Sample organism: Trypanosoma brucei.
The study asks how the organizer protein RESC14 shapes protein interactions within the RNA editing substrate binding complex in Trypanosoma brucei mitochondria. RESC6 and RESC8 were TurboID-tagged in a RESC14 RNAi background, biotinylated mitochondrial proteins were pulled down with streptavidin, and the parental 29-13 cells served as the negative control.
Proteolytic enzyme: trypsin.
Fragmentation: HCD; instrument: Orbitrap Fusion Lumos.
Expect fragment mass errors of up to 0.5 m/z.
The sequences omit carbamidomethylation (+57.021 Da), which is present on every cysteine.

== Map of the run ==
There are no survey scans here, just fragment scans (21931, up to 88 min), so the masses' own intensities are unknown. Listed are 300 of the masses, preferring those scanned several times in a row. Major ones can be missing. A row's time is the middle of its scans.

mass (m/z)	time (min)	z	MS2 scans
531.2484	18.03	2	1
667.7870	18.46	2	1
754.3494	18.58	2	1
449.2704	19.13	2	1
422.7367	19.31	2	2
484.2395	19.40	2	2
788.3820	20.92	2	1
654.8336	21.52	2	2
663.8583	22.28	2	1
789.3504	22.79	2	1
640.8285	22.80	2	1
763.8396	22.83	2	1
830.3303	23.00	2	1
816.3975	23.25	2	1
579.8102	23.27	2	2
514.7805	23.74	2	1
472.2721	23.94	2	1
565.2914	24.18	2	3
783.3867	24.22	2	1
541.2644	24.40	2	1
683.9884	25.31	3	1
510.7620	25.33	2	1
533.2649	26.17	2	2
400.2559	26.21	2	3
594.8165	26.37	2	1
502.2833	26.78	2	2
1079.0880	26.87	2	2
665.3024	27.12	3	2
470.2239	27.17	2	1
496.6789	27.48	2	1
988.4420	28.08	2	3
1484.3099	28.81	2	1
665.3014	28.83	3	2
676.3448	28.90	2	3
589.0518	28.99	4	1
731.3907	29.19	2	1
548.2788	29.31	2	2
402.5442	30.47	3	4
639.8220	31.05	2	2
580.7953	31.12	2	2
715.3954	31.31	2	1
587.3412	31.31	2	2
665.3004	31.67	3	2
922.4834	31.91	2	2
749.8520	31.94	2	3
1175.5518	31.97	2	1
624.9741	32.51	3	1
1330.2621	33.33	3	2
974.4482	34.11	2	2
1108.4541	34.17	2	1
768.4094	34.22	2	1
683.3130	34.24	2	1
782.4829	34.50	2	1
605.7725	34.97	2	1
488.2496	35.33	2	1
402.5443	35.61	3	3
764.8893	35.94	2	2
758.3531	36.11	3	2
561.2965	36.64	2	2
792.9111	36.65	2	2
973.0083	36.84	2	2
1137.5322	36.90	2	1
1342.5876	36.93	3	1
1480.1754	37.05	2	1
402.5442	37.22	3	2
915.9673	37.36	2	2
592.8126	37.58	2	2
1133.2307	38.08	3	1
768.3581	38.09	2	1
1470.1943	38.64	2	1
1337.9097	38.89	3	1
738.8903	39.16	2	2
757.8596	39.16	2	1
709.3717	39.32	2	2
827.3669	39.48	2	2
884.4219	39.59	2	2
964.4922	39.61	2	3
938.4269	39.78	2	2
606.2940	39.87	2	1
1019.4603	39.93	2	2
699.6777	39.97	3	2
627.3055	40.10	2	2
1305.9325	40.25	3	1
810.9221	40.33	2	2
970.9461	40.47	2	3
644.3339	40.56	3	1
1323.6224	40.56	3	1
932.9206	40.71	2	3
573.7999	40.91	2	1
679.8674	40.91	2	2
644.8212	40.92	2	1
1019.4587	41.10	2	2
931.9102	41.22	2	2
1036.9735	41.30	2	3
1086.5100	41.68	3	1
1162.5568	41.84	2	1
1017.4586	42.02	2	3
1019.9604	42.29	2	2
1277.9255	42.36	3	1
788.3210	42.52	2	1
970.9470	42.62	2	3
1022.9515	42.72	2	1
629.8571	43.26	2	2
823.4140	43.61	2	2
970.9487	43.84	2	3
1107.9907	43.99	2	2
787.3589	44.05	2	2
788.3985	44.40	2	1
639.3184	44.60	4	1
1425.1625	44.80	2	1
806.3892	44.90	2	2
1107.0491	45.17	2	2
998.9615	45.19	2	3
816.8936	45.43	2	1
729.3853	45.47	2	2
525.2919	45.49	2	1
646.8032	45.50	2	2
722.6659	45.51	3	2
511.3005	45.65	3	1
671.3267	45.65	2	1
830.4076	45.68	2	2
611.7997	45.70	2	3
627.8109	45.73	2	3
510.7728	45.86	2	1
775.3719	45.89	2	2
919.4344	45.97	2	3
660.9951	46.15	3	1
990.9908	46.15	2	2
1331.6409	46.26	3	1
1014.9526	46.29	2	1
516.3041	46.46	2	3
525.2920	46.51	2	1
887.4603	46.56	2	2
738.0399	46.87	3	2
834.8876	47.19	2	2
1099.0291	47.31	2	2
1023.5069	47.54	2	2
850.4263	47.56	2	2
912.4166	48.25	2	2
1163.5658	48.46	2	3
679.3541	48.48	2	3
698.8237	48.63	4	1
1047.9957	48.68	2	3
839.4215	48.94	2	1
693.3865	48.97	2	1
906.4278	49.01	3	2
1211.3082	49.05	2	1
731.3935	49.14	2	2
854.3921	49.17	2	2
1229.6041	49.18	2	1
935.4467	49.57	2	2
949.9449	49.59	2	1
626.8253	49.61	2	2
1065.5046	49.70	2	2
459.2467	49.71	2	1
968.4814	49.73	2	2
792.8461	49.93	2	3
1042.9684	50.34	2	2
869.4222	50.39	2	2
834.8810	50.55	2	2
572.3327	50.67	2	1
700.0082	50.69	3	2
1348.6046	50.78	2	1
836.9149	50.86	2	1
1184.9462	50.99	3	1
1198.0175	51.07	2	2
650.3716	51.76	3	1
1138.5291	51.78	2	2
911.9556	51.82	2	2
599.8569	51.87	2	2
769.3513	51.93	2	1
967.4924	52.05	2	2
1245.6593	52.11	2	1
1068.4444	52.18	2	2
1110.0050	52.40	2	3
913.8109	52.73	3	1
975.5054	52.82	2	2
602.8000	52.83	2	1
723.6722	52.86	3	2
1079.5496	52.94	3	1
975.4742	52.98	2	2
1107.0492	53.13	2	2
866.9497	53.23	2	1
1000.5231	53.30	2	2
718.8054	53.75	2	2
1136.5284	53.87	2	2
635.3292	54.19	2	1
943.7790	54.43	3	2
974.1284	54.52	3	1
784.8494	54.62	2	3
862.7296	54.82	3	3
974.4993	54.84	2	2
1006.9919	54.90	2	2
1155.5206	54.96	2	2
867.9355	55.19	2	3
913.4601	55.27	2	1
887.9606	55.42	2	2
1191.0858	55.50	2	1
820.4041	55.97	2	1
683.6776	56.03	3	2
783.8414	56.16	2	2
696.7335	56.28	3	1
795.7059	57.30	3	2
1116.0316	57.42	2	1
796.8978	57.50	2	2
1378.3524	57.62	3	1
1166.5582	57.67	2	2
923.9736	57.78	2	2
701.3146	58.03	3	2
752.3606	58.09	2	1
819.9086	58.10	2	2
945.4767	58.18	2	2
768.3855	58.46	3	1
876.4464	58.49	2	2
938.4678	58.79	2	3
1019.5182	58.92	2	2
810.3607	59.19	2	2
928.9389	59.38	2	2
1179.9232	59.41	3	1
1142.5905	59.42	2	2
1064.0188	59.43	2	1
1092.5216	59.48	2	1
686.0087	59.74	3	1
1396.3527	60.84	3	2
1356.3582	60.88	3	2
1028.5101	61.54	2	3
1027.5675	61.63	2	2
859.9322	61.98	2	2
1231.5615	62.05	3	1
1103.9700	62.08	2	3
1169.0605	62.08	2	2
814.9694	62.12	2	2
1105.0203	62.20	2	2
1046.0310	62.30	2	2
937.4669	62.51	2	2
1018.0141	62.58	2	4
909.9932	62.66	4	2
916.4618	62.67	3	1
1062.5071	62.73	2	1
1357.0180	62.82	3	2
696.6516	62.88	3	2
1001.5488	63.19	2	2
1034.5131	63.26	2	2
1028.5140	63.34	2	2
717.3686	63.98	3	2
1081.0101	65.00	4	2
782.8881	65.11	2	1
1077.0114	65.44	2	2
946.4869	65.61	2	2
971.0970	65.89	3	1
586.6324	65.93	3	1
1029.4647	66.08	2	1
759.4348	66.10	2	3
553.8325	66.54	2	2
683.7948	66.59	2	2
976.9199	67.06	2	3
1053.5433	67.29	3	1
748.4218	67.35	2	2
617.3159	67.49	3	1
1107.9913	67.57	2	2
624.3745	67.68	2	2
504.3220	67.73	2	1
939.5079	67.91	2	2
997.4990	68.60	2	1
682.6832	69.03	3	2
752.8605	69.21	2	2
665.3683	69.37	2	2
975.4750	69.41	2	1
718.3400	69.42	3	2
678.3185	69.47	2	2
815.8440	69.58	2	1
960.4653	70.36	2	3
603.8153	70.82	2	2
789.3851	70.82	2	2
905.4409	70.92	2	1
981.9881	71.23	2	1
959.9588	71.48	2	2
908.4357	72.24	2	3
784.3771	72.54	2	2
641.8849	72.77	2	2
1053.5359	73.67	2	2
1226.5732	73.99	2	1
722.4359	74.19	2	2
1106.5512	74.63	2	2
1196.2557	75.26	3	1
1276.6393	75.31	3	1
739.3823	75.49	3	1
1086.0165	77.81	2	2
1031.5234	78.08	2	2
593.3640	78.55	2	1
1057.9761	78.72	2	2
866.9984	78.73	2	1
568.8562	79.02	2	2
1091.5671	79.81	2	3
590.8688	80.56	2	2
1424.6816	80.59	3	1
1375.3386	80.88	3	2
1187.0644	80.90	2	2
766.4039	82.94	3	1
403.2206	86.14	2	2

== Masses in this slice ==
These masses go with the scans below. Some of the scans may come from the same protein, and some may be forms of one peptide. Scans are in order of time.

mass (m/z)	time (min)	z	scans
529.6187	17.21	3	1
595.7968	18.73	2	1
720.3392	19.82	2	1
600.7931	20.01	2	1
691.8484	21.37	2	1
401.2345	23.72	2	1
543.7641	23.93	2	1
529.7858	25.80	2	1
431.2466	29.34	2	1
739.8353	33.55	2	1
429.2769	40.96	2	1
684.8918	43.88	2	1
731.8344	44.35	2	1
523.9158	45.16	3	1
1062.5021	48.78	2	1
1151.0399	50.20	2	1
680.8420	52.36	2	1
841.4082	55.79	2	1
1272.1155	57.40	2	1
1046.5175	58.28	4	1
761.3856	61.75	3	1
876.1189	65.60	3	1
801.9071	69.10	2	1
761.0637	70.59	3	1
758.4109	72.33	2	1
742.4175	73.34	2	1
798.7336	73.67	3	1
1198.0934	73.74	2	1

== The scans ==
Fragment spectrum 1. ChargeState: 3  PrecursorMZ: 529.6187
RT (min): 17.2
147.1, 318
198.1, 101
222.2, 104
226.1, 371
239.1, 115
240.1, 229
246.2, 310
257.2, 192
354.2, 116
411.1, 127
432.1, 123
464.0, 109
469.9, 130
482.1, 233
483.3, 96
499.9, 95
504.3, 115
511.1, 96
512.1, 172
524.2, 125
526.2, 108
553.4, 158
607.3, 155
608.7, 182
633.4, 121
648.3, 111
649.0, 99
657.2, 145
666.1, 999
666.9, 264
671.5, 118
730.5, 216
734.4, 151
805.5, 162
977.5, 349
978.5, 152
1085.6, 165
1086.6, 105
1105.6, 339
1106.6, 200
Proposed peptide: KKPQKGDATEEEVK [0.99]
Source protein: 60S ribosomal protein L13 (Tb03.3K10.380, Q57V55)
What each peak is:
147.1  y1
246.2  y2
504.3  y4
633.4  y5
734.4  y6
805.5  y7
977.5  y9
1105.6  y10
553.4  y10++
666.1  y12++
257.2  b2
354.2  b3
671.5  b12++
239.1  b2-H2O
978.5  y9 M+1
1106.6  y10 M+1

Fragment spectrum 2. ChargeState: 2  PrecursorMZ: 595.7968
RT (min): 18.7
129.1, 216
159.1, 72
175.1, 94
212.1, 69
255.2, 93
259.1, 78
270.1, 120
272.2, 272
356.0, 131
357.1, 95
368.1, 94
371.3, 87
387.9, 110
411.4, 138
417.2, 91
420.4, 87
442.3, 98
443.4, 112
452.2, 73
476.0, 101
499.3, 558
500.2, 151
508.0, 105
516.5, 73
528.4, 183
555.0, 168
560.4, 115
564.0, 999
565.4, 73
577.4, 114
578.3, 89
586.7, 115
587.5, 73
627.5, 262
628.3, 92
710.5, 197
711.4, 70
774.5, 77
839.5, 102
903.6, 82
Proposed peptide: ASEEM[Oxidation]KGAVPR [0.99]
Source protein: phosphoenolpyruvate carboxykinase (ATP) (28H13.455, Q586V2)
What each peak is:
175.1  y1
272.2  y2
371.3  y3
442.3  y4
499.3  y5
627.5  y6
774.5  y7
387.9  y7++
903.6  y8
452.2  y8++
560.4  y10++
159.1  b2
417.2  b4
564.0  b5
255.2  y2-NH3
443.4  y8-H2O++
270.1  b3-H2O
586.7  precursor-H2O++
500.2  y5 M+1
628.3  y6 M+1

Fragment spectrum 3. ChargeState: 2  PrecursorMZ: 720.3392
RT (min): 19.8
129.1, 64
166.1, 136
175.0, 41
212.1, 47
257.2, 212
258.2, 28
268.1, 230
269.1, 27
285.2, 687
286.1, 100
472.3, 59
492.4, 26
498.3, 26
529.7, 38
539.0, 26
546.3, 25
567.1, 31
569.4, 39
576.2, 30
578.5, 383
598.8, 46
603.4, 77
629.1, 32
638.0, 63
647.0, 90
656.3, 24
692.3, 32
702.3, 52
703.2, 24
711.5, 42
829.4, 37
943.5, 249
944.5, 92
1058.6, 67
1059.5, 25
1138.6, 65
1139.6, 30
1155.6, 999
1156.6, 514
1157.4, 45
Proposed peptide: FHPDGGPEGNKER [0.99]
Source protein: Chaperone protein DNAJ, putative (Tb08.10K10.810, Q57YQ8)
What each peak is:
546.3  y4
603.4  y5
829.4  y7
943.5  y9
472.3  y9++
1058.6  y10
529.7  y10++
1155.6  y11
578.5  y11++
647.0  y12++
285.2  b2
1138.6  y11-NH3
268.1  b2-NH3
257.2  a2
711.5  precursor-H2O++
944.5  y9 M+1
1059.5  y10 M+1
1139.6  y11-NH3 M+1
1156.6  y11 M+1

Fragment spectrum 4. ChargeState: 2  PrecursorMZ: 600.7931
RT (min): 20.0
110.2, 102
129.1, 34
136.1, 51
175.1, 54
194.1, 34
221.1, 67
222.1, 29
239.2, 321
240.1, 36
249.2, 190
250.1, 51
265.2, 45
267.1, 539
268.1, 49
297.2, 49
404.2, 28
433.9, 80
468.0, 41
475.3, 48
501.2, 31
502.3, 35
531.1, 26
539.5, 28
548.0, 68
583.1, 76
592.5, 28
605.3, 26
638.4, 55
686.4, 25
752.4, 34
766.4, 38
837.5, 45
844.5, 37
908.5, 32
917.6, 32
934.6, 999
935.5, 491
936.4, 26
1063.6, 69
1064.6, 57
Proposed peptide: HEPAQYAGTAR [0.99]
Source protein: Mitochondrial processing peptidase, beta subunit, putative (Tb05.28F8.230, Q57W51)
What each peak is:
175.1  y1
404.2  y4
475.3  y5
638.4  y6
766.4  y7
837.5  y8
934.6  y9
468.0  y9++
1063.6  y10
267.1  b2
917.6  y9-NH3
249.2  b2-H2O
239.2  a2
136.1  Imm-Y
935.5  y9 M+1
1064.6  y10 M+1

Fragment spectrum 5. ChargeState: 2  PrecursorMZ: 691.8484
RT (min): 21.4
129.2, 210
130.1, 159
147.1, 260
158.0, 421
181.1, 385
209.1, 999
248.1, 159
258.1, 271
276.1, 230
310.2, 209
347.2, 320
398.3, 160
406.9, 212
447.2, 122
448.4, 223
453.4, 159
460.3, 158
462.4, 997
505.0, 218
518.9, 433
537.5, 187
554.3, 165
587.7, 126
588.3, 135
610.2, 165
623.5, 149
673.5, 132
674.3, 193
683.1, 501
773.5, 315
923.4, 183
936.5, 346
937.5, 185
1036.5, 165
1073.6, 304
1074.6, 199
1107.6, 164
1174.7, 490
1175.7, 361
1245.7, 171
Proposed peptide: HATHYGQQLAEK [0.99]
Source protein: phosphoenolpyruvate carboxykinase (ATP) (28H13.455, Q586V2)
What each peak is:
147.1  y1
276.1  y2
347.2  y3
460.3  y4
588.3  y5
773.5  y7
936.5  y8
1073.6  y9
537.5  y9++
1174.7  y10
1245.7  y11
623.5  y11++
209.1  b2
310.2  b3
447.2  b4
610.2  b5
398.3  b7++
923.4  b8
462.4  b8++
1036.5  b9
518.9  b9++
1107.6  b10
554.3  b10++
129.2  y1-H2O
258.1  y2-H2O
181.1  a2
683.1  precursor-H2O++
937.5  y8 M+1
1074.6  y9 M+1
1175.7  y10 M+1

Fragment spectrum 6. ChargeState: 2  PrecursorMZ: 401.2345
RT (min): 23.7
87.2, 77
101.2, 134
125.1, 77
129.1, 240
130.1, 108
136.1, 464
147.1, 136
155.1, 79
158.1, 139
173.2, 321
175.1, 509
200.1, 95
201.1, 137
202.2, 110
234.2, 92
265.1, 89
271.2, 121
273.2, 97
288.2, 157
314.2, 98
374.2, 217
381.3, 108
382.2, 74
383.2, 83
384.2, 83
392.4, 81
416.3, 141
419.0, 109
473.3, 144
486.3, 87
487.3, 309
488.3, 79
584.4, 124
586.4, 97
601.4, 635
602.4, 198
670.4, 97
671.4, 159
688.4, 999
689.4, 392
Proposed peptide: LSNAQLR [0.99]
Source protein: Mitochondrial processing peptidase, beta subunit, putative (Tb05.28F8.230, Q57W51)
What each peak is:
175.1  y1
288.2  y2
416.3  y3
487.3  y4
601.4  y5
688.4  y6
201.1  b2
158.1  y1-NH3
271.2  y2-NH3
584.4  y5-NH3
670.4  y6-H2O
671.4  y6-NH3
173.2  a2
486.3  a5
392.4  precursor-H2O++
488.3  y4 M+1
602.4  y5 M+1
689.4  y6 M+1

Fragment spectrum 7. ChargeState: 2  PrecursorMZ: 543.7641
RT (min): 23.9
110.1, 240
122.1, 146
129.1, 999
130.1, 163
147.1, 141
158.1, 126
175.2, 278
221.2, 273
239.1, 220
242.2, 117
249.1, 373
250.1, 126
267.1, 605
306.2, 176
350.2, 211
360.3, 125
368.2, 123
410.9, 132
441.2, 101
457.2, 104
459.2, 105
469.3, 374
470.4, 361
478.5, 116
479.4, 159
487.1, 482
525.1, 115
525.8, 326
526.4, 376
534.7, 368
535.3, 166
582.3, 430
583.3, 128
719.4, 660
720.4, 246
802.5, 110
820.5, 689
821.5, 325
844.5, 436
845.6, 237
Proposed peptide: EHTHLYMR [0.99]
Source protein: Mitochondrial processing peptidase, beta subunit, putative (Tb05.28F8.230, Q57W51)
What each peak is:
175.2  y1
306.2  y2
469.3  y3
582.3  y4
719.4  y5
360.3  y5++
820.5  y6
410.9  y6++
479.4  y7++
267.1  b2
368.2  b3
158.1  y1-NH3
802.5  y6-H2O
249.1  b2-H2O
350.2  b3-H2O
239.1  a2
534.7  precursor-H2O++
110.1  Imm-H
583.3  y4 M+1
720.4  y5 M+1
821.5  y6 M+1

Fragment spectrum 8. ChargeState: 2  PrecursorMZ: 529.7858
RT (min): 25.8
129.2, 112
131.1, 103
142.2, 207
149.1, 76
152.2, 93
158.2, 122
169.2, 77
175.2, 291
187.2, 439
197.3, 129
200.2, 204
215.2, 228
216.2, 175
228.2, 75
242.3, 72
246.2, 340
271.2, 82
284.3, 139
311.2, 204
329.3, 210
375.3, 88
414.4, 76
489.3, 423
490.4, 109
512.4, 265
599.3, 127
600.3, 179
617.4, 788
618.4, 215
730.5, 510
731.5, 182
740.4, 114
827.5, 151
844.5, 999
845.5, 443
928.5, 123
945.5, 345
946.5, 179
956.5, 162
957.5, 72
Proposed peptide: LTNLQNEAR [0.99]
Source protein: Ubiquitin-like domain-containing protein (Tb09.160.0370, Q38G04)
What each peak is:
175.2  y1
246.2  y2
375.3  y3
489.3  y4
617.4  y5
730.5  y6
844.5  y7
945.5  y8
215.2  b2
329.3  b3
158.2  y1-NH3
228.2  y2-H2O
599.3  y5-H2O
600.3  y5-NH3
827.5  y7-NH3
928.5  y8-NH3
197.3  b2-H2O
311.2  b3-H2O
187.2  a2
414.4  a4
490.4  y4 M+1
618.4  y5 M+1
731.5  y6 M+1
845.5  y7 M+1
946.5  y8 M+1

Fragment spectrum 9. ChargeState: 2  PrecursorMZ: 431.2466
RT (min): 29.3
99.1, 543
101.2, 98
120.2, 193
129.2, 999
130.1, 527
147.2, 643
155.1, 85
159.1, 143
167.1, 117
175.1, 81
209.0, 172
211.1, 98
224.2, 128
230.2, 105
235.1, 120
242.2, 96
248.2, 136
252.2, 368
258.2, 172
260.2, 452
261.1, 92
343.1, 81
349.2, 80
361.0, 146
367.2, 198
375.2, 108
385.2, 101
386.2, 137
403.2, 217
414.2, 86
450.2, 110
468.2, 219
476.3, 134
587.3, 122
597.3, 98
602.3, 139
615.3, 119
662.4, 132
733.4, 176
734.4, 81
Proposed peptide: KAWTDLK [0.99]
Source protein: phosphoenolpyruvate carboxykinase (ATP) (28H13.455, Q586V2)
What each peak is:
147.2  y1
260.2  y2
375.2  y3
476.3  y4
662.4  y5
733.4  y6
367.2  y6++
386.2  b3
602.3  b5
129.2  y1-H2O
242.2  y2-H2O
349.2  b6-H2O++
101.2  a1
159.1  Imm-W
734.4  y6 M+1

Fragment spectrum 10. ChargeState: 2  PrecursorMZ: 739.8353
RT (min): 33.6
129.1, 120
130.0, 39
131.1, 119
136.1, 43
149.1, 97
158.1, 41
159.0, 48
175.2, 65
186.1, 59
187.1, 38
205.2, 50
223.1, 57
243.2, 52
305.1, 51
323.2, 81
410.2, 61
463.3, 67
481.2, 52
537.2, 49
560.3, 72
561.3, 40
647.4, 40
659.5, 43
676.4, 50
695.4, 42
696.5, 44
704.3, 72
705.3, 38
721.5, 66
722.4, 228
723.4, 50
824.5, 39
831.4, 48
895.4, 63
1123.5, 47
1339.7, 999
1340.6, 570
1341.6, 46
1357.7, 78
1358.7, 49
Proposed peptide: GQGLDLADM[Oxidation]NDASR [0.90]
Source protein: Ubiquitin-like domain-containing protein (Tb09.160.0370, Q38G04)
What each peak is:
175.2  y1
824.5  y7
895.4  y8
1123.5  y10
647.4  y12++
186.1  b2
243.2  b3

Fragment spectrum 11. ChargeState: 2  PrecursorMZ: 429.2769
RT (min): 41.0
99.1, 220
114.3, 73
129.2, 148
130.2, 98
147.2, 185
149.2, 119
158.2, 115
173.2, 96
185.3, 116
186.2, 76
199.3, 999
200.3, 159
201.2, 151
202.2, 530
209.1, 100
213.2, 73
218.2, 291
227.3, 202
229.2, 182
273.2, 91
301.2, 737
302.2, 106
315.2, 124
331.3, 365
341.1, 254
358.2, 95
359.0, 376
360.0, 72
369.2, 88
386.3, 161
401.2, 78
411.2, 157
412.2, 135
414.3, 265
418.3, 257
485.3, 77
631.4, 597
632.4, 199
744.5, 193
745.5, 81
Proposed peptide: LLSNVLAK [0.90]
Source protein: Mitochondrial processing peptidase, beta subunit, putative (Tb05.28F8.230, Q57W51)
What each peak is:
147.2  y1
218.2  y2
331.3  y3
631.4  y6
744.5  y7
227.3  b2
129.2  y1-H2O
411.2  b4-NH3
199.3  a2
632.4  y6 M+1
745.5  y7 M+1

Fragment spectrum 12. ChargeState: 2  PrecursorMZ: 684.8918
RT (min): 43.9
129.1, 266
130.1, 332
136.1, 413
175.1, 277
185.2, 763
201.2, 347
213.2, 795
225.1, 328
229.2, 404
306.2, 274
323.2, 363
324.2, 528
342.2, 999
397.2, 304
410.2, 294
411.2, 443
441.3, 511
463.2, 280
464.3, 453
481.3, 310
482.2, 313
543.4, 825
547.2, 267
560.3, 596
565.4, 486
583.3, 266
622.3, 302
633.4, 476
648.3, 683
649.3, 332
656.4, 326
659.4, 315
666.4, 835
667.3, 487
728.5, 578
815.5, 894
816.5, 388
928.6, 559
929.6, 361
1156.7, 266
Proposed peptide: IVEVLSGGAPAVEK [0.90]
Source protein: Ubiquitin-like domain-containing protein (Tb09.160.0370, Q38G04)
What each peak is:
543.4  y5
728.5  y8
815.5  y9
928.6  y10
1156.7  y12
213.2  b2
342.2  b3
441.3  b4
129.1  y1-H2O
324.2  b3-H2O
185.2  a2
816.5  y9 M+1
929.6  y10 M+1

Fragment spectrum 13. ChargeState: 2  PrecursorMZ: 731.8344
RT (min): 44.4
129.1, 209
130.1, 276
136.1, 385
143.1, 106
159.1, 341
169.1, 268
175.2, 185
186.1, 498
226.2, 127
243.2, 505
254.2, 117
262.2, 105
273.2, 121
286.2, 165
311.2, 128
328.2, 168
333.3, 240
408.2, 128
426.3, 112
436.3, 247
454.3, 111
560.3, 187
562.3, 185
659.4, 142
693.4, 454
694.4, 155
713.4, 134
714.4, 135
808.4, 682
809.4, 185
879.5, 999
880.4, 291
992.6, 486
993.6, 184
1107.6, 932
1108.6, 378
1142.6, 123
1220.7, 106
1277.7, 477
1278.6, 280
Against scan 10, the neutral mass is about 16.00 Da lighter. Shared peaks include scan 10's b2, b3 and y1. Moved by the same mass: that scan's y7 to 808.4, y8 to 879.5, y10 to 1107.6.
Proposed peptide: GQGLDLADMNDASR [0.99]
Source protein: Ubiquitin-like domain-containing protein (Tb09.160.0370, Q38G04)
What each peak is:
175.2  y1
262.2  y2
333.3  y3
562.3  y5
693.4  y6
808.4  y7
879.5  y8
992.6  y9
1107.6  y10
1220.7  y11
1277.7  y12
186.1  b2
243.2  b3
169.1  b2-NH3
226.2  b3-NH3
454.3  b5-NH3
328.2  a4
694.4  y6 M+1
809.4  y7 M+1
880.4  y8 M+1
993.6  y9 M+1
1108.6  y10 M+1
1278.6  y12 M+1

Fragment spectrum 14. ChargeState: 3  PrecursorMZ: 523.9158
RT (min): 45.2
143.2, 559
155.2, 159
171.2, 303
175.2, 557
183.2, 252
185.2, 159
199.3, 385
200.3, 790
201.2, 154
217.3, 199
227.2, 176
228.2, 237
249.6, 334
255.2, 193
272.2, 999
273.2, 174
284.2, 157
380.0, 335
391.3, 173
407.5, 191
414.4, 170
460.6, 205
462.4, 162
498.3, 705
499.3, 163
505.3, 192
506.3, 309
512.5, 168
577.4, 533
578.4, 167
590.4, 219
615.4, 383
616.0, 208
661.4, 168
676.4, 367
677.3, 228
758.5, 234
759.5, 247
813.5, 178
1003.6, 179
Proposed peptide: NLIGDDEHVWTDR [0.99]
Source protein: phosphoenolpyruvate carboxykinase (ATP) (28H13.455, Q586V2)
What each peak is:
175.2  y1
391.3  y3
577.4  y4
676.4  y5
813.5  y6
407.5  y6++
615.4  y10++
228.2  b2
590.4  b10++
200.3  a2
272.2  y6+++ or y2-H2O
578.4  y4 M+1

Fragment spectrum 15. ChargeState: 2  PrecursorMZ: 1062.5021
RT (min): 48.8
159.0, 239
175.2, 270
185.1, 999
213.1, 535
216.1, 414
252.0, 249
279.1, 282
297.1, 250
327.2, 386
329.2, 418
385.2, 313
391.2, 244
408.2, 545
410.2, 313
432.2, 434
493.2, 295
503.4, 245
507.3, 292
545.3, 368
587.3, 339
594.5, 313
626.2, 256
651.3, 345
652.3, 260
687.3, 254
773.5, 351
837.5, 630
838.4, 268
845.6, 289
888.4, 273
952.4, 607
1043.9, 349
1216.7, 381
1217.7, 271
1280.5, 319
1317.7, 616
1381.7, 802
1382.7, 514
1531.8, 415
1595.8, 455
Proposed peptide: IVNTTDVTDNVDWGSVNM[Oxidation]K [0.99]
Source protein: phosphoenolpyruvate carboxykinase (ATP) (28H13.455, Q586V2)
What each peak is:
408.2  y3
507.3  y4
594.5  y5
651.3  y6
837.5  y7
952.4  y8
1280.5  y11
1381.7  y12
1595.8  y14
213.1  b2
327.2  b3
391.2  y3-NH3
410.2  b4-H2O
626.2  b6-H2O
185.1  a2
159.0  Imm-W
838.4  y7 M+1
1382.7  y12 M+1

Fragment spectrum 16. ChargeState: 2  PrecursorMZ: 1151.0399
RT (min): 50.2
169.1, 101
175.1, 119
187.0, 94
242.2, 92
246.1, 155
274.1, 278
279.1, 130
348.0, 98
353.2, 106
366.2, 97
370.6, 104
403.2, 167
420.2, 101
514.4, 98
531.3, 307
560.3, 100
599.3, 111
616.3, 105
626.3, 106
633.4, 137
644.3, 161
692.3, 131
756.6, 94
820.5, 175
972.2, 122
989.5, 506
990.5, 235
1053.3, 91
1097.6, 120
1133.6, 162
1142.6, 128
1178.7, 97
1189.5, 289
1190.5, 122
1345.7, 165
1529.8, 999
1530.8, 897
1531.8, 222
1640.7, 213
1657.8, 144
Proposed peptide: SWEQIQPSGVSLPAEGSDEER [0.99]
Source protein: Uncharacterized protein (Tb05.1P6.770, Q57ZP7)
What each peak is:
175.1  y1
692.3  y6
989.5  y9
1189.5  y11
1345.7  y13
1529.8  y15
1657.8  y16
274.1  b2
403.2  b3
531.3  b4
644.3  b5
756.6  y15-H2O++
1640.7  y16-NH3
820.5  y16-H2O++
626.3  b5-H2O
246.1  a2
616.3  a5
990.5  y9 M+1
1190.5  y11 M+1
1530.8  y15 M+1

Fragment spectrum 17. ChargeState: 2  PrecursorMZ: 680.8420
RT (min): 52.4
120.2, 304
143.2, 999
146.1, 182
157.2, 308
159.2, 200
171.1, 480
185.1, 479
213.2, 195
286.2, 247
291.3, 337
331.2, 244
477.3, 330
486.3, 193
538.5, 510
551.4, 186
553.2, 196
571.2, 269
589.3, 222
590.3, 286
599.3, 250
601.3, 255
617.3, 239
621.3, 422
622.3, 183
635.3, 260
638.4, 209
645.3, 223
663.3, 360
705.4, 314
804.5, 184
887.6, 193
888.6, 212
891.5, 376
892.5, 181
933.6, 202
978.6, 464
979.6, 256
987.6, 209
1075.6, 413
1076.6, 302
Proposed peptide: GIDPSSVDLWSGK [0.99]
Source protein: Ubiquitin-like domain-containing protein (Tb09.160.0370, Q38G04)
What each peak is:
291.3  y3
477.3  y4
590.3  y5
705.4  y6
804.5  y7
891.5  y8
978.6  y9
1075.6  y10
538.5  y10++
171.1  b2
286.2  b3
638.4  b7-H2O
143.2  a2
159.2  Imm-W
892.5  y8 M+1
979.6  y9 M+1
1076.6  y10 M+1

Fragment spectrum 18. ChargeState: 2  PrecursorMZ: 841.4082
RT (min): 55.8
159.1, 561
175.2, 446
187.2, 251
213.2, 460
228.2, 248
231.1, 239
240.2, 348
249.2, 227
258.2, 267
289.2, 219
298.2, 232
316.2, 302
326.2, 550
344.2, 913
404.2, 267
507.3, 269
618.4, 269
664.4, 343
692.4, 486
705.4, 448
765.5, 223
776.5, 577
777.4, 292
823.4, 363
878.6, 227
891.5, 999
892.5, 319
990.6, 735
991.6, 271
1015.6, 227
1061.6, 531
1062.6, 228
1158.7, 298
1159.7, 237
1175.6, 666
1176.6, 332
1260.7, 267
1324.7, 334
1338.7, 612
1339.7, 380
Proposed peptide: [Acetyl]-STIYNAVDASTLNDR [0.99]
Source protein: Uncharacterized protein (Tb11.02.2530, Q385S6)
What each peak is:
175.2  y1
404.2  y3
618.4  y5
705.4  y6
776.5  y7
891.5  y8
990.6  y9
1061.6  y10
1175.6  y11
1338.7  y12
231.1  b2
344.2  b3
507.3  b4
692.4  b6
1158.7  y11-NH3
213.2  b2-H2O
326.2  b3-H2O
1260.7  b12-H2O
316.2  a3
664.4  a6
878.6  a8
777.4  y7 M+1
892.5  y8 M+1
991.6  y9 M+1
1062.6  y10 M+1
1159.7  y11-NH3 M+1
1176.6  y11 M+1
1339.7  y12 M+1

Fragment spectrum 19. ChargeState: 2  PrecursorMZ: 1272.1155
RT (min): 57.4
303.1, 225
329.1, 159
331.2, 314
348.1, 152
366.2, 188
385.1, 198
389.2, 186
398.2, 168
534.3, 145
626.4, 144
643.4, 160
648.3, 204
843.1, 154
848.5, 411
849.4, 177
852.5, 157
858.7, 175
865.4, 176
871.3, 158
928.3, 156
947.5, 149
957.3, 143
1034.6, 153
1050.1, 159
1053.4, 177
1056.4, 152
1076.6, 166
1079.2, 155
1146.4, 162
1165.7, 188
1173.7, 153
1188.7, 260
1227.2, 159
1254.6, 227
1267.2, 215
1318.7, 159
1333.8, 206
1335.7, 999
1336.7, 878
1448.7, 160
Proposed peptide: no confident match

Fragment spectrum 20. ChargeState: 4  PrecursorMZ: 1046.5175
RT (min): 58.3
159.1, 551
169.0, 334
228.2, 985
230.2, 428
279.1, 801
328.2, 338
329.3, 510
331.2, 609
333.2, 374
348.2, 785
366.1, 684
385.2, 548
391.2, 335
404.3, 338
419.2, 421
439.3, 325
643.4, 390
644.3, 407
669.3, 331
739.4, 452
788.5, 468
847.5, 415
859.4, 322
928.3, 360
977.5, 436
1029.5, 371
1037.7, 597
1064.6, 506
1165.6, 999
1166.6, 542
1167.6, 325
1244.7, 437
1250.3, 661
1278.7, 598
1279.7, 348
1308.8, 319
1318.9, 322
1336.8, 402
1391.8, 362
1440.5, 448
Proposed peptide: none found

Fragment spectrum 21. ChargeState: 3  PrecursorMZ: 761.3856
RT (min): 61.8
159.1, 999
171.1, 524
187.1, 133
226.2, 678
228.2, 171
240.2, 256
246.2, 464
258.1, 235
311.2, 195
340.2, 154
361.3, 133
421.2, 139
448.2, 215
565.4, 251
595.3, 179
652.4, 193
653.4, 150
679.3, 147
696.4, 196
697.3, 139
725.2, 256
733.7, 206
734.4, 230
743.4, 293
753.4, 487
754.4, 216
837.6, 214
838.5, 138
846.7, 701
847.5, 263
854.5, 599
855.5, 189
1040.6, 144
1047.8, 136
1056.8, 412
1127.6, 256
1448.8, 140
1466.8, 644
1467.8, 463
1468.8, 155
Proposed peptide: AVSAFDPKPLESWTGTFSDVK [0.99]
Source protein: Procyclic form surface glycoprotein (Tb10.26.0790, Q389L7)
What each peak is:
246.2  y2
361.3  y3
448.2  y4
595.3  y5
696.4  y6
753.4  y7
854.5  y8
1040.6  y9
1127.6  y10
1466.8  y13
733.7  y13++
846.7  y15++
652.4  y17+++
1056.8  y19++
171.1  b2
258.1  b3
228.2  y2-H2O
679.3  y6-NH3
1047.8  y19-H2O++
240.2  b3-H2O
311.2  b4-H2O
837.6  y15-H2O++ or y8-NH3
159.1  Imm-W
754.4  y7 M+1
855.5  y8 M+1
1467.8  y13 M+1

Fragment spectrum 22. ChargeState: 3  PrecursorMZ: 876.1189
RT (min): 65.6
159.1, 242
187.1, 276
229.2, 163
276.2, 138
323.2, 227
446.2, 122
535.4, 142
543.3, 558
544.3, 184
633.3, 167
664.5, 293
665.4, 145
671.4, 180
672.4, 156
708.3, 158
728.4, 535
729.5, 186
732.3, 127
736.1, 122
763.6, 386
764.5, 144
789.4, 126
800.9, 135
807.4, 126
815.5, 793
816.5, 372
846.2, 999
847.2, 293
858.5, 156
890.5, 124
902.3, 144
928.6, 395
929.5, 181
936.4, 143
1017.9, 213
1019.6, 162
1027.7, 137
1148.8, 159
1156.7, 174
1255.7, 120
Relative to scan 12, this peptide measures about 1257.57 Da heavier. Recurring here: scan 12's y5, y8, y9, y10 and y12.
Proposed peptide: GEGSDFDVEPPKIVEVLSGGAPAVEK [0.99]
Source protein: Ubiquitin-like domain-containing protein (Tb09.160.0370, Q38G04)
What each peak is:
276.2  y2
543.3  y5
671.4  y7
728.4  y8
815.5  y9
928.6  y10
1027.7  y11
1156.7  y12
1255.7  y13
846.2  y17++
1017.9  y20++
1148.8  y22++
187.1  b2
708.3  b7
807.4  b8
936.4  b9
736.1  b14++
789.4  b8-H2O
159.1  a2
446.2  b5 or y4
544.3  y5 M+1
729.5  y8 M+1
816.5  y9 M+1
929.5  y10 M+1

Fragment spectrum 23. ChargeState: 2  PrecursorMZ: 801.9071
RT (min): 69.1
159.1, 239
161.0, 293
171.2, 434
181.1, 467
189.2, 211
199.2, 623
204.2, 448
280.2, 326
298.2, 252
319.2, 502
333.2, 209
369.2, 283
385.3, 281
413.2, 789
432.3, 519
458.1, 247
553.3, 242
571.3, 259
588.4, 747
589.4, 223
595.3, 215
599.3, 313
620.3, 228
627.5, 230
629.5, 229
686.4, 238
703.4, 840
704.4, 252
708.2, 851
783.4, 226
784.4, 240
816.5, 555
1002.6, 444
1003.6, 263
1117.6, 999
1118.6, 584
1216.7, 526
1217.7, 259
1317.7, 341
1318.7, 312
Proposed peptide: TSPTVDWIDGVLDGK [0.99]
Source protein: Chaperone protein DNAJ, putative (Tb08.10K10.810, Q57YQ8)
What each peak is:
204.2  y2
319.2  y3
432.3  y4
588.4  y6
703.4  y7
816.5  y8
1002.6  y9
1117.6  y10
1216.7  y11
1317.7  y12
708.2  y13++
189.2  b2
571.3  y6-NH3
686.4  y7-NH3
171.2  b2-H2O
369.2  b4-H2O
161.0  a2
159.1  Imm-W
589.4  y6 M+1
704.4  y7 M+1
1003.6  y9 M+1
1118.6  y10 M+1
1217.7  y11 M+1
1318.7  y12 M+1

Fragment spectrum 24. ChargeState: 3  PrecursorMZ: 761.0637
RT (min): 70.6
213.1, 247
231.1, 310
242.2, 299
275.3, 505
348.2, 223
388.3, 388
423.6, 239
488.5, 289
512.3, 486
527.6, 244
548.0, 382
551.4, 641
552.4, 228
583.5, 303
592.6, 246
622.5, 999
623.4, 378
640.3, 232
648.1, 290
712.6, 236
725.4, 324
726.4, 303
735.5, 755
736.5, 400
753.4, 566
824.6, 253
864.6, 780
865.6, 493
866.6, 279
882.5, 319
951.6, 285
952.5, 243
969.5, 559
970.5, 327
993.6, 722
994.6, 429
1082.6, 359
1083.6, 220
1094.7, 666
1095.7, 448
Proposed peptide: none found

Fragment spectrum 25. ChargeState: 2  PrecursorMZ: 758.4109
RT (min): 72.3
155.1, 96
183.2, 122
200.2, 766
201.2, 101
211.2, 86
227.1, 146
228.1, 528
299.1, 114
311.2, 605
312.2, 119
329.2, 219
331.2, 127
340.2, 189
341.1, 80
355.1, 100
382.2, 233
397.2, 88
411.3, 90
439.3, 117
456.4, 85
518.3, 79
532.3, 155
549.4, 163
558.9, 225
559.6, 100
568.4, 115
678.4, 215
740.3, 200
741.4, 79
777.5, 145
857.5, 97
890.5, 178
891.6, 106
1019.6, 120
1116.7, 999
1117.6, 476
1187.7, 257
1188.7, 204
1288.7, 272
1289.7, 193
Proposed peptide: NLTAPELVEW[Dioxidation]ALK [0.90]
Source protein: phosphoenolpyruvate carboxykinase (ATP) (28H13.455, Q586V2)
What each peak is:
331.2  y3
549.4  y4
678.4  y5
777.5  y6
890.5  y7
1019.6  y8
1116.7  y9
558.9  y9++
1187.7  y10
1288.7  y11
228.1  b2
329.2  b3
532.3  y4-NH3
211.2  b2-NH3
311.2  b3-H2O
382.2  b4-H2O
200.2  a2
891.6  y7 M+1
1117.6  y9 M+1
1188.7  y10 M+1
1289.7  y11 M+1

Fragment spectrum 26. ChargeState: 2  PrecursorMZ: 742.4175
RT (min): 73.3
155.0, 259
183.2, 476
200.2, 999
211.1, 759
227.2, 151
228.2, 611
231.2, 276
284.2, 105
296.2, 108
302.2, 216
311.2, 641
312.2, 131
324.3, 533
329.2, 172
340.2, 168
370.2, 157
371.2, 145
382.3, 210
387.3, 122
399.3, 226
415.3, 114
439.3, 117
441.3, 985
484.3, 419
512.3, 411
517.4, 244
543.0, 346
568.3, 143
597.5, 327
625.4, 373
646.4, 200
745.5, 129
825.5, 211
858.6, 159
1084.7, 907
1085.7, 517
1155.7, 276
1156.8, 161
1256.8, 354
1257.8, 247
Compared with scan 25, this peptide measures about 31.99 Da lighter. The peaks in common include scan 25's b2 and b3. Shifted by that mass: scan 25's y4 to 517.4, y5 to 646.4, y6 to 745.5, y7 to 858.6, y9 to 1084.7.
Proposed peptide: NLTAPELVEWALK [0.90]
Source protein: phosphoenolpyruvate carboxykinase (ATP) (28H13.455, Q586V2)
What each peak is:
517.4  y4
646.4  y5
745.5  y6
858.6  y7
1084.7  y9
543.0  y9++
1155.7  y10
1256.8  y11
228.2  b2
329.2  b3
211.1  b2-NH3
311.2  b3-H2O
382.3  b4-H2O
200.2  a2
1085.7  y9 M+1
1156.8  y10 M+1
1257.8  y11 M+1

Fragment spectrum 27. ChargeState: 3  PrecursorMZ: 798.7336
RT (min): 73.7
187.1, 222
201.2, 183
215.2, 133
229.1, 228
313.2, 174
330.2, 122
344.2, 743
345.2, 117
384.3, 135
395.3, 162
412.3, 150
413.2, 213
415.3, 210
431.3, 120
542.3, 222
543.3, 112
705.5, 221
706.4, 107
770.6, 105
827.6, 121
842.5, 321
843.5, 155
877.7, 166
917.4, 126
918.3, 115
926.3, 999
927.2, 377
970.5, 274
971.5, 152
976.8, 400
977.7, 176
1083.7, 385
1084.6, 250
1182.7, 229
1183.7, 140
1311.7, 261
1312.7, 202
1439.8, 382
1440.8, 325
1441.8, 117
Proposed peptide: IDDVTPTNVQEVLQHYFYGR [0.99]
Source protein: Mitochondrial processing peptidase, beta subunit, putative (Tb05.28F8.230, Q57W51)
What each peak is:
395.3  y3
542.3  y4
705.5  y5
842.5  y6
970.5  y7
1182.7  y9
1439.8  y11
877.7  y14++
926.3  y15++
976.8  y16++
229.1  b2
344.2  b3
215.2  y2-NH3
201.2  a2
415.3  a4
1083.7  y8 or b10
1311.7  y10 or b12
706.4  y5 M+1
843.5  y6 M+1
971.5  y7 M+1
1183.7  y9 M+1
1440.8  y11 M+1

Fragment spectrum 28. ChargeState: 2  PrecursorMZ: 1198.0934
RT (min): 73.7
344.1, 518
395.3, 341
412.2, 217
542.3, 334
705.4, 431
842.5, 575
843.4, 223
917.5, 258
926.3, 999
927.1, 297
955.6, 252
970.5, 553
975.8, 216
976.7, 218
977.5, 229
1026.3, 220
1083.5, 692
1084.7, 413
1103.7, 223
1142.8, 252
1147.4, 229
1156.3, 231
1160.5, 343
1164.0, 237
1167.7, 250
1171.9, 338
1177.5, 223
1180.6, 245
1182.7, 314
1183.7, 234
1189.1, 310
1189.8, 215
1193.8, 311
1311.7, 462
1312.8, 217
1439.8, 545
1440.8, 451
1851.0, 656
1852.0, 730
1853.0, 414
Proposed peptide: IDDVTPTNVQEVLQHYFYGR with an M+1 precursor [0.90]
Source protein: Mitochondrial processing peptidase, beta subunit, putative (Tb05.28F8.230, Q57W51)
What each peak is:
395.3  y3
542.3  y4
705.4  y5
842.5  y6
970.5  y7
1182.7  y9
1311.7  y10
1439.8  y11
1851.0  y15
926.3  y15++
976.7  y16++
1026.3  y17++
344.1  b3
955.6  b9
1083.5  b10 or y8
1189.1  precursor-H2O++
843.4  y6 M+1
1183.7  y9 M+1
1312.8  y10 M+1
1440.8  y11 M+1
1852.0  y15 M+1

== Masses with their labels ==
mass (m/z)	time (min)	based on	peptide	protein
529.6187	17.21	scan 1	KKPQKGDATEEEVK	Tb03.3K10.380
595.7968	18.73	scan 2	ASEEM[Oxidation]KGAVPR	28H13.455
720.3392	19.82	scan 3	FHPDGGPEGNKER	Tb08.10K10.810
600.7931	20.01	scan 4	HEPAQYAGTAR	Tb05.28F8.230
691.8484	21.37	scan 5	HATHYGQQLAEK	28H13.455
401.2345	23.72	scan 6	LSNAQLR	Tb05.28F8.230
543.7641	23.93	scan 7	EHTHLYMR	Tb05.28F8.230
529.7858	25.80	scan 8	LTNLQNEAR	Ubiquitin-like domain-containing protein (Q38G04)
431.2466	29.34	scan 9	KAWTDLK	28H13.455
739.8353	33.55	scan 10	GQGLDLADM[Oxidation]NDASR	Ubiquitin-like domain-containing protein (Q38G04)
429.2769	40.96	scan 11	LLSNVLAK	Tb05.28F8.230
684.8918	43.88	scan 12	IVEVLSGGAPAVEK	Ubiquitin-like domain-containing protein (Q38G04)
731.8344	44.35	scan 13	GQGLDLADMNDASR	Ubiquitin-like domain-containing protein (Q38G04)
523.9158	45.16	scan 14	NLIGDDEHVWTDR	28H13.455
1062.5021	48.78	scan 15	IVNTTDVTDNVDWGSVNM[Oxidation]K	28H13.455
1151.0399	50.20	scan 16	SWEQIQPSGVSLPAEGSDEER	Tb05.1P6.770
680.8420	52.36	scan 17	GIDPSSVDLWSGK	Ubiquitin-like domain-containing protein (Q38G04)
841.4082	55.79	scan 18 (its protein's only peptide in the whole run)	[Acetyl]-STIYNAVDASTLNDR	Uncharacterized protein (Q385S6) (rests on one peptide)
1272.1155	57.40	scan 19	unlabelled	-
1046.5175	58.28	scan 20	unlabelled	-
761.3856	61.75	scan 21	AVSAFDPKPLESWTGTFSDVK	Procyclic form surface glycoprotein (Q389L7)
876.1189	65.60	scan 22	GEGSDFDVEPPKIVEVLSGGAPAVEK	Ubiquitin-like domain-containing protein (Q38G04)
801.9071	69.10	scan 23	TSPTVDWIDGVLDGK	Tb08.10K10.810
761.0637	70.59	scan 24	unlabelled	-
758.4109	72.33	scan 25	NLTAPELVEW[Dioxidation]ALK	28H13.455
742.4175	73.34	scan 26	NLTAPELVEWALK	28H13.455
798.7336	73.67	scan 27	IDDVTPTNVQEVLQHYFYGR	Tb05.28F8.230
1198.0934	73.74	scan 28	IDDVTPTNVQEVLQHYFYGR with an M+1 precursor	Tb05.28F8.230

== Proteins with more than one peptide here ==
- Scans 2, 5, 9, 14, 15, 25 and 26: 6 peptides of phosphoenolpyruvate carboxykinase (ATP) (28H13.455, Q586V2). These scans cover residues 8-20, 50-68, 237-249, 391-402, 477-483 and 508-518 of its 525 residues.
- Scans 3 and 23: 2 peptides of Chaperone protein DNAJ, putative (Tb08.10K10.810, Q57YQ8). These scans cover residues 73-85 and 173-187 of its 230 residues.
- Scans 4, 6, 7, 11, 27 and 28: 5 peptides of Mitochondrial processing peptidase, beta subunit, putative (Tb05.28F8.230, Q57W51). These scans cover residues 23-30, 68-78, 114-121, 200-206 and 442-461 of its 489 residues.
- Scans 8, 10, 12, 13, 17 and 22: 5 peptides of Ubiquitin-like domain-containing protein (Tb09.160.0370, Q38G04). These scans cover residues 45-58, 96-104, 150-175 and 337-349 of its 379 residues.